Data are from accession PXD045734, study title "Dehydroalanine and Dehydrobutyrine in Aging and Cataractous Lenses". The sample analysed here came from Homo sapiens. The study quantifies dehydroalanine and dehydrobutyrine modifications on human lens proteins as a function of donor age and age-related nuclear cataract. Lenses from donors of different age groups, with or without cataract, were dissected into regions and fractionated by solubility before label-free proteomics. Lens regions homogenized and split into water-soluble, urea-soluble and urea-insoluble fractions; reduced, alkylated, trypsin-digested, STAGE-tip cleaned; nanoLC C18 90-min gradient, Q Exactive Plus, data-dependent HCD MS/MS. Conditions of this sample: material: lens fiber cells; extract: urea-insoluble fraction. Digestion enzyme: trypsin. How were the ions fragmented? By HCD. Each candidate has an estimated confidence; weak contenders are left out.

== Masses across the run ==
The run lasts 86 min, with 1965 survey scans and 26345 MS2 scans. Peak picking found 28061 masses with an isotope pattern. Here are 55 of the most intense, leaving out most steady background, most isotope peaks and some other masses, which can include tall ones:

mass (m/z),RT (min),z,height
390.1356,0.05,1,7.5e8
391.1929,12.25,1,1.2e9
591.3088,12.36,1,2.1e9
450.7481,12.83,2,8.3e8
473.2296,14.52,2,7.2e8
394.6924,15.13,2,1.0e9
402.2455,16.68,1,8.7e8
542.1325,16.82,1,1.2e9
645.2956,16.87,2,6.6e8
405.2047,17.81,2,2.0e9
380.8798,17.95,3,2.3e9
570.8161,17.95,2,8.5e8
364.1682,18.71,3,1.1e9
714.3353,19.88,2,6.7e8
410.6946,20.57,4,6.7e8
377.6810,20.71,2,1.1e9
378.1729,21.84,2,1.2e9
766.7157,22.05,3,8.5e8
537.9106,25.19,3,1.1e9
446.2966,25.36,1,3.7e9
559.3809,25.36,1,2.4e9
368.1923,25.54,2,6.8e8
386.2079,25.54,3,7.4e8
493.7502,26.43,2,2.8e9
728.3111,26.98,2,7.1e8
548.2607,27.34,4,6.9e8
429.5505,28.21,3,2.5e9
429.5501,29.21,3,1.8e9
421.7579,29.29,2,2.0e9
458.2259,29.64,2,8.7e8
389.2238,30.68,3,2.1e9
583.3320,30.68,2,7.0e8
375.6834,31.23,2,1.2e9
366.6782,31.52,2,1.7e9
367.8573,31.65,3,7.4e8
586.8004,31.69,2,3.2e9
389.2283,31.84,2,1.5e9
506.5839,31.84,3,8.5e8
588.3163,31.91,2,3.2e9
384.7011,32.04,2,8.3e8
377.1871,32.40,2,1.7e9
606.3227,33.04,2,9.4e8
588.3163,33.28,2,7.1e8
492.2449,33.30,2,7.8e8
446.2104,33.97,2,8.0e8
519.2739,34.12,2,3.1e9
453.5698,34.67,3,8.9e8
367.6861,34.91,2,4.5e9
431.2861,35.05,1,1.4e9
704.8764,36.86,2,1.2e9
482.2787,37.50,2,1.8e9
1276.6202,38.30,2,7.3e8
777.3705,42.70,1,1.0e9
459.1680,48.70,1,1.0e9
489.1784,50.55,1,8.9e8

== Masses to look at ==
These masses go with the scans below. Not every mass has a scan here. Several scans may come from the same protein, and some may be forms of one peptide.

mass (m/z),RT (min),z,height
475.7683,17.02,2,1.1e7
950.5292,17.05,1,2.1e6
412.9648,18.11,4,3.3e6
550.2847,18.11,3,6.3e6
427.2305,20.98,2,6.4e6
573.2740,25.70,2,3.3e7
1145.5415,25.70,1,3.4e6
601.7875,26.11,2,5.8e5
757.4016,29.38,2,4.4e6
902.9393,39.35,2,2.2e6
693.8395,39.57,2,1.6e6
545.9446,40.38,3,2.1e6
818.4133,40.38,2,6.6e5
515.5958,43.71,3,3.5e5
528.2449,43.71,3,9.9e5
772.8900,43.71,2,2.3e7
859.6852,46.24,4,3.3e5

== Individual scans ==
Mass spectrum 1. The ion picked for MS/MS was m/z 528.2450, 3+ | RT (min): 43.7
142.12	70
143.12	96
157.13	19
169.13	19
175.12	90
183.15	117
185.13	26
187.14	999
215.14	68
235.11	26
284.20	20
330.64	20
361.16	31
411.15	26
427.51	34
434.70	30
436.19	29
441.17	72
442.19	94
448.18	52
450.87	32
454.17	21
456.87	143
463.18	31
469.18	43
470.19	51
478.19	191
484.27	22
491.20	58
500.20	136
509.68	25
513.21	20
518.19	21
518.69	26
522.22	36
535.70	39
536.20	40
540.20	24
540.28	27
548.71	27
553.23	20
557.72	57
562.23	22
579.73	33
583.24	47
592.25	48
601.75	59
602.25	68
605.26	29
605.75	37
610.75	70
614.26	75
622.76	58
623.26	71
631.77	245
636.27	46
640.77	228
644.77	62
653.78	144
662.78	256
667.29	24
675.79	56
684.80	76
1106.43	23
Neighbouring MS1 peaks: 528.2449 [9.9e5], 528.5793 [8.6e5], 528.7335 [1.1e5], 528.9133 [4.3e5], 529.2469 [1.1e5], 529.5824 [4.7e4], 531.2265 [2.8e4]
Assignments:
175.12	y1 +R
540.28	y4 +TYT
579.73	y9++
636.27	y10++ +I
684.80	y11++ +P
456.87	y11+++
215.14	b2 +TI
675.79	y11-H2O++
187.14	a2
284.20	a3
First choice: TIPIDGNFFTYTR, carrying a calcium ion in place of two protons (+37.947 Da) at an undetermined site (confidence 0.40)
From: Aldehyde dehydrogenase 1A1 (ALDH1A1, P00352), if the peptide is right

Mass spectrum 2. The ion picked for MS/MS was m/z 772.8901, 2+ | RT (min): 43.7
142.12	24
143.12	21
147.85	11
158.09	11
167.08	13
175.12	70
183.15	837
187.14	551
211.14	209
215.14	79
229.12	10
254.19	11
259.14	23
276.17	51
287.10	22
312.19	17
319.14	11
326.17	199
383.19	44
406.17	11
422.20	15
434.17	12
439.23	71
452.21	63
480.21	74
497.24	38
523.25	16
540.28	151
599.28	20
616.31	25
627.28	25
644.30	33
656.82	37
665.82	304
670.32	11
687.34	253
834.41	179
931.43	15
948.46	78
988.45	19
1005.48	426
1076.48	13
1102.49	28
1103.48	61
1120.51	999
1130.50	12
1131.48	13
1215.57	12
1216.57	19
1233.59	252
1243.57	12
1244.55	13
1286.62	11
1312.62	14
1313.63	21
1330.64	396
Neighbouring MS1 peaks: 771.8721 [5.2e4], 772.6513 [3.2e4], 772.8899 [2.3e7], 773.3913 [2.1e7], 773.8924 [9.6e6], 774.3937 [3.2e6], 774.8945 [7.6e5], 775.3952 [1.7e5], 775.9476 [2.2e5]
Assignments:
175.12	y1 +R
276.17	y2 +T
439.23	y3 +Y
540.28	y4 +T
687.34	y5 +F
834.41	y6 +F
948.46	y7 +N
1005.48	y8 +G
1120.51	y9 +D
1233.59	y10 +I
1330.64	y11 +P
665.82	y11++
215.14	b2 +TI
312.19	b3 +P
158.09	y1-NH3
259.14	y2-NH3
422.20	y3-NH3
523.25	y4-NH3
670.32	y5-NH3
931.43	y7-NH3
988.45	y8-NH3
1102.49	y9-H2O
1103.48	y9-NH3
1215.57	y10-H2O
1216.57	y10-NH3
1312.62	y11-H2O
1313.63	y11-NH3
656.82	y11-H2O++
187.14	a2
183.15	IP-CO internal
211.14	IP internal
229.12	ID internal
287.10	DGN internal
319.14	GNF internal
326.17	PID internal
383.19	PIDG internal
434.17	DGNF internal
497.24	PIDGN internal
644.30	PIDGNF internal
First choice: TIPIDGNFFTYTR (confidence 0.99)
From: Aldehyde dehydrogenase 1A1 (ALDH1A1, P00352)

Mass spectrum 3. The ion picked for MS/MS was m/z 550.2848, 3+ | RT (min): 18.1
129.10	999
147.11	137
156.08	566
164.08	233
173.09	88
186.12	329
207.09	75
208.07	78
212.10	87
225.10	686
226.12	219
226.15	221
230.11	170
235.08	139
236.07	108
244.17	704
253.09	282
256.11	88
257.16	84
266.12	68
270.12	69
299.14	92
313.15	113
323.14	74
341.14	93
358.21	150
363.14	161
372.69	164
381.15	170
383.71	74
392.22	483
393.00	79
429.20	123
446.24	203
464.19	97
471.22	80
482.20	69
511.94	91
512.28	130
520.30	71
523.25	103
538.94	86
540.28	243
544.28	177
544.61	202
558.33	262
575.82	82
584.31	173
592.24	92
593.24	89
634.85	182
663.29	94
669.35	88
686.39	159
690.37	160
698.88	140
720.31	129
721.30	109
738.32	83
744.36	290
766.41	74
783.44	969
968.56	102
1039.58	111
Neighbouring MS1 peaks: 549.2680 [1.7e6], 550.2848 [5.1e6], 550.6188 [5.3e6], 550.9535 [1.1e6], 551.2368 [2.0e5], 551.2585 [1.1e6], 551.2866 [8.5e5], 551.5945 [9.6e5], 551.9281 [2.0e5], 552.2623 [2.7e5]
Assignments:
147.11	y1 +K
244.17	y2 +P
358.21	y3 +N
558.33	y5 +SL
686.39	y6 +Q
783.44	y7 +P
392.22	y7++
968.56	y9 +GK
1039.58	y10 +A
520.30	y10++
634.85	y12++ +TQ
698.88	y13++ +Q
511.94	y14+++ +H
253.09	b2 +DH
381.15	b3 +Q
482.20	b4 +T
738.32	b7 +QAG
129.10	y1-H2O
226.15	y2-H2O
669.35	y6-NH3
766.41	y7-NH3
383.71	y7-NH3++
575.82	y11-NH3++
690.37	y13-NH3++
235.08	b2-H2O
363.14	b3-H2O
464.19	b4-H2O
592.24	b5-H2O
593.24	b5-NH3
663.29	b6-H2O
720.31	b7-H2O
225.10	a2
544.28	precursor-H2O+++
544.61	precursor-NH3+++
186.12	GK internal
212.10	NP internal
226.12	PQ internal
230.11	QT internal
257.16	AGK internal
266.12	HQ internal
313.15	PQS internal
540.28	PQSLN internal
512.28	y14+++ isotope
First choice: DHQTQAGKPQSLNPK (confidence 0.99)
From: Beta-crystallin B2 (CRYBB2, P43320)

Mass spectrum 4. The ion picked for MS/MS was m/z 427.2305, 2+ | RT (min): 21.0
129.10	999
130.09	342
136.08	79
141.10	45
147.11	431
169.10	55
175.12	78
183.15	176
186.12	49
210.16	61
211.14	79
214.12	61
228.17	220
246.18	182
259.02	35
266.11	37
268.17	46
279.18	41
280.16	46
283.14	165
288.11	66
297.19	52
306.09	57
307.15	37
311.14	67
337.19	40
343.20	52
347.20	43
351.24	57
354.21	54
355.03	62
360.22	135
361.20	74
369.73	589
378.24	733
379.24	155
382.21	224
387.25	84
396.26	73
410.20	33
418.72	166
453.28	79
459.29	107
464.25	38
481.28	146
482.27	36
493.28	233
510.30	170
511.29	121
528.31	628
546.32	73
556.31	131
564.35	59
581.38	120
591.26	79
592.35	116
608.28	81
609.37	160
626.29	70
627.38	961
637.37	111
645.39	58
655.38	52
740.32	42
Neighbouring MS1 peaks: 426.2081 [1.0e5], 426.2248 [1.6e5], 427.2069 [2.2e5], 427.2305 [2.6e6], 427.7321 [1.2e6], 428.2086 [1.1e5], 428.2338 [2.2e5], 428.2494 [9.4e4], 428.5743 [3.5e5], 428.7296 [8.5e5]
Assignments:
147.11	y1 +K
246.18	y2 +V
360.22	y3 +N
459.29	y4 +V
626.29	y5 +S(ph)
228.17	b2 +KV
608.28	b5 +S(ph)VN
129.10	y1-H2O
130.09	y1-NH3
343.20	y3-NH3
528.31	y5-H3PO4
627.38	y6-H3PO4
210.16	b2-H2O
211.14	b2-NH3
297.19	b3-H3PO4
396.26	b4-H3PO4
510.30	b5-H3PO4
591.26	b5-NH3
609.37	b6-H3PO4
378.24	precursor-H3PO4++
418.72	precursor-NH3++
186.12	VN-CO internal
214.12	VN internal
First choice: KVS(ph)VNVK (confidence 0.99)
From: Caveolae-associated protein 1 (CAVIN1, Q6NZI2)

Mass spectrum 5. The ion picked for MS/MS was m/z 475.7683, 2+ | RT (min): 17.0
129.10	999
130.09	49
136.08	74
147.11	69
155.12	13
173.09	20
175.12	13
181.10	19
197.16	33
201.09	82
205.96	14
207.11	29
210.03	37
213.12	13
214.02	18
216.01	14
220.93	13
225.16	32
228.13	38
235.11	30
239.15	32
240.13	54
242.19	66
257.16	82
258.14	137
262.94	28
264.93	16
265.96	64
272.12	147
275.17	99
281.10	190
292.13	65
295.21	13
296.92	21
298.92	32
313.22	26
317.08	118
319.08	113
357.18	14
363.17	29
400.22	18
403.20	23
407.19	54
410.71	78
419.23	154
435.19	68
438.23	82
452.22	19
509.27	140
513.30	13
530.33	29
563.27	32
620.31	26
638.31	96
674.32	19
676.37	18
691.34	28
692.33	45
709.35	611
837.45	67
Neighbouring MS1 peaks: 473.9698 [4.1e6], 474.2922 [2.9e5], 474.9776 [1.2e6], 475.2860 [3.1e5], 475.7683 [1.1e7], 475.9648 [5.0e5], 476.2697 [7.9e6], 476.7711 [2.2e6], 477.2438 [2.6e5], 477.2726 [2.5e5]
Assignments:
147.11	y1 +K
275.17	y2 +Q
438.23	y3 +Y
509.27	y4 +A
638.31	y5 +E
709.35	y6 +A
837.45	y7 +K
419.23	y7++
242.19	b2 +LK
313.22	b3 +A
513.30	b5 +EA
676.37	b6 +Y
129.10	y1-H2O
130.09	y1-NH3
257.16	y2-H2O
258.14	y2-NH3
620.31	y5-H2O
691.34	y6-H2O
692.33	y6-NH3
410.71	y7-NH3++
225.16	b2-NH3
295.21	b3-H2O
213.12	b4-NH3++
173.09	AE-CO internal
201.09	AE internal
207.11	AY-CO internal
235.11	AY internal
272.12	AEA internal
292.13	YQ internal
363.17	AYQ internal
400.22	KAEA internal
435.19	AEAY internal
136.08	Imm-Y
First choice: LKAEAYQK (confidence 0.99)
From: Flotillin-2 (FLOT2, Q14254)

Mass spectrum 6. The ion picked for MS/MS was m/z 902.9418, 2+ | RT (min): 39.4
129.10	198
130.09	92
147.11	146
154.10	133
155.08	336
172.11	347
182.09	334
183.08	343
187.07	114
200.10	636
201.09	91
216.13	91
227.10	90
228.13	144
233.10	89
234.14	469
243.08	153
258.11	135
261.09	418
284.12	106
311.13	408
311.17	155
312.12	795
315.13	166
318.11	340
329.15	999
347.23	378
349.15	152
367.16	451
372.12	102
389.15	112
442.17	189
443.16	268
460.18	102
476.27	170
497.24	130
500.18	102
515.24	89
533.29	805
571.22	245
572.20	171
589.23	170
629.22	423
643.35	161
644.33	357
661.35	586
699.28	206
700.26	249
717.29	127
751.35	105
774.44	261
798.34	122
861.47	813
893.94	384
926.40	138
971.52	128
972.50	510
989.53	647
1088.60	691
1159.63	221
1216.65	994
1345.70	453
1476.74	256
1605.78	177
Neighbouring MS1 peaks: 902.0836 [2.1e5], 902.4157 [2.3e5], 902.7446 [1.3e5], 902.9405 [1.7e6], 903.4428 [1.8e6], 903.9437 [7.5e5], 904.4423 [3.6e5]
Assignments:
147.11	y1 +K
234.14	y2 +S
347.23	y3 +L
476.27	y4 +E
533.29	y5 +G
661.35	y6 +Q
774.44	y7 +I
861.47	y8 +S
989.53	y9 +Q
1088.60	y10 +V
1159.63	y11 +A
1216.65	y12 +G
1345.70	y13 +E
1476.74	y14 +M
1605.78	y15 +E
200.10	b2 +QA
329.15	b3 +E
460.18	b4 +M
589.23	b5 +E
717.29	b7 +GA
129.10	y1-H2O
130.09	y1-NH3
216.13	y2-H2O
643.35	y6-H2O
644.33	y6-NH3
971.52	y9-H2O
972.50	y9-NH3
182.09	b2-H2O
183.08	b2-NH3
311.13	b3-H2O
312.12	b3-NH3
442.17	b4-H2O
443.16	b4-NH3
571.22	b5-H2O
572.20	b5-NH3
629.22	b6-NH3
699.28	b7-H2O
700.26	b7-NH3
798.34	b8-H2O
926.40	b9-H2O
172.11	a2
893.94	precursor-H2O++
187.07	EG internal
201.09	AE internal
228.13	VQ internal
233.10	EM-CO internal
243.08	EM-H2O internal
258.11	EGA internal
261.09	EM internal
315.13	QGE internal
318.11	MEG internal
389.15	MEGA internal
First choice: QAEMEGAVQSIQGELSK (confidence 0.99)
From: Caveolae-associated protein 1 (CAVIN1, Q6NZI2)

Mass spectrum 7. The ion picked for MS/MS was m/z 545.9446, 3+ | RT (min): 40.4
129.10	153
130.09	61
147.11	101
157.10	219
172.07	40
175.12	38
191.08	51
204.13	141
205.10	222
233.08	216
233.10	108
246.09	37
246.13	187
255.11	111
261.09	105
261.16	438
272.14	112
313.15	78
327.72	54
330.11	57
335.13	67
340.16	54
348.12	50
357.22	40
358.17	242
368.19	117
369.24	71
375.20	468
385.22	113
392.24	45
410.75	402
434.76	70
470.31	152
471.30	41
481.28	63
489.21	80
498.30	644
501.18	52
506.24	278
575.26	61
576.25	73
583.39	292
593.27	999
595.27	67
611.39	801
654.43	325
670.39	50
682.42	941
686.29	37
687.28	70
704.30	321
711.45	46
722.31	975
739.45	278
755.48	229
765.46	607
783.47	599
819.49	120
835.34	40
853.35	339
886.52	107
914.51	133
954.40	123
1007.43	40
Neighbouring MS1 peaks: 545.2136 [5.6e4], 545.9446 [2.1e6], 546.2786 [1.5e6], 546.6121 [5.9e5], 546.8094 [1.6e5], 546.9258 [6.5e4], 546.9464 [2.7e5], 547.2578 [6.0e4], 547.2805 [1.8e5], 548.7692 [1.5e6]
Assignments:
147.11	y1 +K
204.13	y2 +G
261.16	y3 +G
375.20	y4 +N
506.24	y5 +M
593.27	y6 +S
722.31	y7 +E
853.35	y8 +M
954.40	y9 +T
272.14	b2 +DR
385.22	b3 +L
498.30	b4 +L
611.39	b5 +L
682.42	b6 +A
783.47	b7 +T
392.24	b7++
914.51	b8 +M
129.10	y1-H2O
130.09	y1-NH3
358.17	y4-NH3
489.21	y5-NH3
575.26	y6-H2O
576.25	y6-NH3
704.30	y7-H2O
835.34	y8-H2O
1007.43	y10-H2O
255.11	b2-NH3
368.19	b3-NH3
481.28	b4-NH3
765.46	b7-H2O
357.22	a3
470.31	a4
583.39	a5
654.43	a6
755.48	a7
886.52	a8
172.07	NG internal
205.10	TM-CO internal
233.10	TM internal
246.09	MN internal
261.09	ME internal
330.11	MES-H2O internal
348.12	MES internal
First choice: DRLLLATMESMNGGK (confidence 0.99)
From: Aldehyde dehydrogenase 1A1 (ALDH1A1, P00352)

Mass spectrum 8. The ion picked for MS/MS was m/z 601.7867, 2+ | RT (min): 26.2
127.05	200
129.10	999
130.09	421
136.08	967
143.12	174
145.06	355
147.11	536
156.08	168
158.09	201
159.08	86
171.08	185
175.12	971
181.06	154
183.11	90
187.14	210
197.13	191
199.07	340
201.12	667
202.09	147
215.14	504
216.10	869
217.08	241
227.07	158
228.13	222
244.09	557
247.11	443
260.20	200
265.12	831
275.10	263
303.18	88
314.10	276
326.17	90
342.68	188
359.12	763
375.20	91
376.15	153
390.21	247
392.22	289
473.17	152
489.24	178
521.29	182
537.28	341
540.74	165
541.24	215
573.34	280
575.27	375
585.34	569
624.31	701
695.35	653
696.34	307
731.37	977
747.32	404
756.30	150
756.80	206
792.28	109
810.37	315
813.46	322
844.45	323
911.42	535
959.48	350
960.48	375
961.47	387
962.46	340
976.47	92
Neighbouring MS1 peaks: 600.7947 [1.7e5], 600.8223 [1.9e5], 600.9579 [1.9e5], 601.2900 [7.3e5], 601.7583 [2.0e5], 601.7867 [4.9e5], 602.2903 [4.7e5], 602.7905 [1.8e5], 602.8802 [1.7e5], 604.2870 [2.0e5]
Assignments:
175.12	y1 +R
375.20	y3 +AE
575.27	y5 +AE
731.37	y7 +GV
844.45	y8 +I
959.48	y9 +D
244.09	b2 +(cam)-DA
359.12	b3 +D
158.09	y1-NH3
810.37	b8-H2O
145.06	a1
216.10	a2
228.13	GVA internal
960.48	y9 isotope
First choice: (cam)-DADIGVAEAER (confidence 0.55); D(cam)ADIGVAEAER (confidence 0.15)
From: Flotillin-2 (FLOT2, Q14254), if the peptide is right

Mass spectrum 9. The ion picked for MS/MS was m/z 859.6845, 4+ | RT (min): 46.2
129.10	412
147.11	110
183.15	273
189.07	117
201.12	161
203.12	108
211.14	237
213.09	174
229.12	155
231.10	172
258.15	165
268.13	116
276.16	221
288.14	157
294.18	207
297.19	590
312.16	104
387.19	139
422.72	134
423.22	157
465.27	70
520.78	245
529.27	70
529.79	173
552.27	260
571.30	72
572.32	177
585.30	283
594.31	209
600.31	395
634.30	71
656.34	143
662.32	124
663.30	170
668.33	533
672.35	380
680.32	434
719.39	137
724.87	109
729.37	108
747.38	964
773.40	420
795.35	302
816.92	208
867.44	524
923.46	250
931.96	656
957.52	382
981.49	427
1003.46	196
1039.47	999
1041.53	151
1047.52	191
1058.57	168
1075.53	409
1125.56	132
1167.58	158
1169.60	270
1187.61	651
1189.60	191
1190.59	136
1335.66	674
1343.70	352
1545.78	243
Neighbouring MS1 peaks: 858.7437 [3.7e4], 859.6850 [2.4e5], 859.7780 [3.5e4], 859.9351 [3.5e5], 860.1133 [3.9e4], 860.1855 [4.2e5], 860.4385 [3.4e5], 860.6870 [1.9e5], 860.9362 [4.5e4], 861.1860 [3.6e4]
Assignments: no ion series assigned
First choice: no reliable match

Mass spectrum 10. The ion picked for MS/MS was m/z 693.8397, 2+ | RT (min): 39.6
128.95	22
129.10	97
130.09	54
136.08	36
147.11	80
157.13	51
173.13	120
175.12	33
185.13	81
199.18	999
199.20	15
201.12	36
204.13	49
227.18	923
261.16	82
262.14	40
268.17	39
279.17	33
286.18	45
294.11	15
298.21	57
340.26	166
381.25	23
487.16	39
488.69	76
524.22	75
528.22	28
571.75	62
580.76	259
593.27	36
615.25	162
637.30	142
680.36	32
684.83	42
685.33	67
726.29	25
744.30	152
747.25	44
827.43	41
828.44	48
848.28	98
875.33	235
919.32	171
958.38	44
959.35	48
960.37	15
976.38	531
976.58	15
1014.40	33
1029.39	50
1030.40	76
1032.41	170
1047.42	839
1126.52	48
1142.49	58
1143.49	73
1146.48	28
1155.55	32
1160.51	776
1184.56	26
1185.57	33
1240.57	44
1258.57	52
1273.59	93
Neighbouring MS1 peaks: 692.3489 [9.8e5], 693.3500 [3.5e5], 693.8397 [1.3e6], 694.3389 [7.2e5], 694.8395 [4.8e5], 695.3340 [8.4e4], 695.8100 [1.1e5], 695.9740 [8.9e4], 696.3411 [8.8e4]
Against scan 7, the neutral mass is about 249.15 Da lighter. Recurring here: that scan's y1, y2, y3 and y6.
Assignments:
147.11	y1 +K
204.13	y2 +G
261.16	y3 +G
593.27	y6 +SMN
744.30	y7 +E(na)
875.33	y8 +M
976.38	y9 +T
488.69	y9++
1047.42	y10 +A
524.22	y10++
1160.51	y11 +L
580.76	y11++
1273.59	y12 +L
637.30	y12++
227.18	b2 +LL
340.26	b3 +L
1126.52	b10
1240.57	b12 +GG
129.10	y1-H2O
130.09	y1-NH3
726.29	y7-H2O
958.38	y9-H2O
959.35	y9-NH3
1030.40	y10-NH3
1142.49	y11-H2O
1143.49	y11-NH3
571.75	y11-H2O++
199.18	a2
684.83	precursor-H2O++
685.33	precursor-NH3++
157.13	LA-CO internal
185.13	LA internal
268.17	LAT-H2O internal
286.18	LAT internal
298.21	LLA internal
First choice: LLLATMESMNGGK with a sodium ion in place of a proton (+21.982 Da) (unlocalised) (confidence 0.90)
From: Aldehyde dehydrogenase 1A1 (ALDH1A1, P00352)

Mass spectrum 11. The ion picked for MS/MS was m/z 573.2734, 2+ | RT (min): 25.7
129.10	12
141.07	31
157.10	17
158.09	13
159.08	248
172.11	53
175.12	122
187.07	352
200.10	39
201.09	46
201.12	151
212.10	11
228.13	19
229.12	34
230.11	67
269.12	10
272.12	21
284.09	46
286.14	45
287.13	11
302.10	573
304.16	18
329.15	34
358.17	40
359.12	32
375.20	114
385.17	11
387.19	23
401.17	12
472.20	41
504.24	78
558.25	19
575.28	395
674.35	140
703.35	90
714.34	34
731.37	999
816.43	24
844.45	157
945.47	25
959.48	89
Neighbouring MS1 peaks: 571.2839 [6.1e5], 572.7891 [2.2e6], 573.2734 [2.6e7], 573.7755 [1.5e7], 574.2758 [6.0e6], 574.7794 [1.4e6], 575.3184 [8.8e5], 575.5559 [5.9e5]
Assignments:
175.12	y1 +R
304.16	y2 +E
375.20	y3 +A
504.24	y4 +E
575.28	y5 +A
674.35	y6 +V
731.37	y7 +G
844.45	y8 +I
959.48	y9 +D
187.07	b2 +DA
302.10	b3 +D
472.20	b5 +IG
158.09	y1-NH3
287.13	y2-NH3
358.17	y3-NH3
558.25	y5-NH3
714.34	y7-NH3
284.09	b3-H2O
159.08	a2
129.10	GV-CO internal
157.10	GV internal
201.09	AE internal
201.12	DI-CO internal
228.13	GVA internal
229.12	DI internal
272.12	AEA internal
286.14	DIG internal
401.17	AEAE internal
First choice: DADIGVAEAER (confidence 0.99)
From: Flotillin-2 (FLOT2, Q14254)

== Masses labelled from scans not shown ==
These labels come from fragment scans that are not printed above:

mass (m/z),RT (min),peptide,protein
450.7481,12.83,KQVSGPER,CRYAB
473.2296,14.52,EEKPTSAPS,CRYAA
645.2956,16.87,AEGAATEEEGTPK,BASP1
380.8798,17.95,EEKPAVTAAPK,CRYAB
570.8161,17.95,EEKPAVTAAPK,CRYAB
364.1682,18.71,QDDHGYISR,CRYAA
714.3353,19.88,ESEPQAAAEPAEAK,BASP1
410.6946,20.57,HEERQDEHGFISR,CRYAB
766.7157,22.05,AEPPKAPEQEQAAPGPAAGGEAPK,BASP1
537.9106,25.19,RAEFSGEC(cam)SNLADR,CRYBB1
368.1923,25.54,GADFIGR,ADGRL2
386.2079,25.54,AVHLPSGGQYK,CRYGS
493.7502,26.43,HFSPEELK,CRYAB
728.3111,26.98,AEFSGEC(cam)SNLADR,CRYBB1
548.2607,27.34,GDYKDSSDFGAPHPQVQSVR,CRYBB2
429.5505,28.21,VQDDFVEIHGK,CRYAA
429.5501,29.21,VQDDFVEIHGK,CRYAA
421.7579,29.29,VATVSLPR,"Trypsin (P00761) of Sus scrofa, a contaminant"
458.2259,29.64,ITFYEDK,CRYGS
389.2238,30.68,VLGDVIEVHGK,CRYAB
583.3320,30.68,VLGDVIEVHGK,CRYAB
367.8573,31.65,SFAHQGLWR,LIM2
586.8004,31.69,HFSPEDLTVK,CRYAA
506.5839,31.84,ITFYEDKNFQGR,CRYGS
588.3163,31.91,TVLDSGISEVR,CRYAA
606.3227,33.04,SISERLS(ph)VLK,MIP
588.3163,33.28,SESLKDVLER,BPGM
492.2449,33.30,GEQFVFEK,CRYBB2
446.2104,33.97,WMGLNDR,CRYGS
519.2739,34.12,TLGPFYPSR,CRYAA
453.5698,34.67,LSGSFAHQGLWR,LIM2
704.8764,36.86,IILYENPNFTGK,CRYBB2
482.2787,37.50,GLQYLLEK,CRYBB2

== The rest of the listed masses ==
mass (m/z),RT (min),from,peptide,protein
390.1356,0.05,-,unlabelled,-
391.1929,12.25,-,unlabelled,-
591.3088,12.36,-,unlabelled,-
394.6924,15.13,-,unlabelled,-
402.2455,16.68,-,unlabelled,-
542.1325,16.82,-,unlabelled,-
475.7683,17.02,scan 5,LKAEAYQK,FLOT2
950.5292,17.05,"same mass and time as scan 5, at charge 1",LKAEAYQK,FLOT2
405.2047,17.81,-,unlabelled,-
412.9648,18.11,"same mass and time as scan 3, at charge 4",DHQTQAGKPQSLNPK,CRYBB2
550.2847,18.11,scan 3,DHQTQAGKPQSLNPK,CRYBB2
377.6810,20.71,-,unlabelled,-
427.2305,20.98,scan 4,KVS(ph)VNVK,CAVIN1
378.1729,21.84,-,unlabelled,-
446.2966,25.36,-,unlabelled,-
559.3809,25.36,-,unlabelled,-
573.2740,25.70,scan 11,DADIGVAEAER,FLOT2
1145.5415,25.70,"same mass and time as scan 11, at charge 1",DADIGVAEAER,FLOT2
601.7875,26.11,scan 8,(cam)-DADIGVAEAER (uncertain),"FLOT2, if the peptide is right"
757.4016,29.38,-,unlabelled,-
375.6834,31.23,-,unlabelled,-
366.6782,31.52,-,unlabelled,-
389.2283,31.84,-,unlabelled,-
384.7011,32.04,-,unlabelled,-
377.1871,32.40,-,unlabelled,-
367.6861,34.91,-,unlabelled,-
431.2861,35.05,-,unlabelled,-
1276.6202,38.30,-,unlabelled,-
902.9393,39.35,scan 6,QAEMEGAVQSIQGELSK,CAVIN1
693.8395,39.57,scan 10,LLLATMESMNGGK with a sodium ion in place of a proton (+21.982 Da); the site is not settled,ALDH1A1
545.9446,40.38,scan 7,DRLLLATMESMNGGK,ALDH1A1
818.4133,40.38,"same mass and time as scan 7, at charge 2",DRLLLATMESMNGGK,ALDH1A1
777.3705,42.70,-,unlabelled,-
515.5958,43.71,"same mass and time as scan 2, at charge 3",TIPIDGNFFTYTR,ALDH1A1
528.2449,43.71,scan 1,"TIPIDGNFFTYTR, carrying a calcium ion in place of two protons (+37.947 Da) at an undetermined site (only a guess)","ALDH1A1, if the peptide is right"
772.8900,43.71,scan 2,TIPIDGNFFTYTR,ALDH1A1
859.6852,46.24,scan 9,unlabelled,-
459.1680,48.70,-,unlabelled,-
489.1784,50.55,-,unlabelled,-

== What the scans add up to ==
- Scans 2, 7 and 10: 3 peptides of Aldehyde dehydrogenase 1A1 (ALDH1A1, P00352). These scans cover residues 99-113 and 144-156 of its 501 residues. Scan 1 may belong here too.
- Scans 4 and 6: 2 peptides of Caveolae-associated protein 1 (CAVIN1, Q6NZI2). These scans cover residues 79-95 and 116-122 of its 390 residues.
- Scans 5 and 11: 2 peptides of Flotillin-2 (FLOT2, Q14254). These scans cover residues 178-188 and 343-350 of its 428 residues. Scan 8 may belong here too.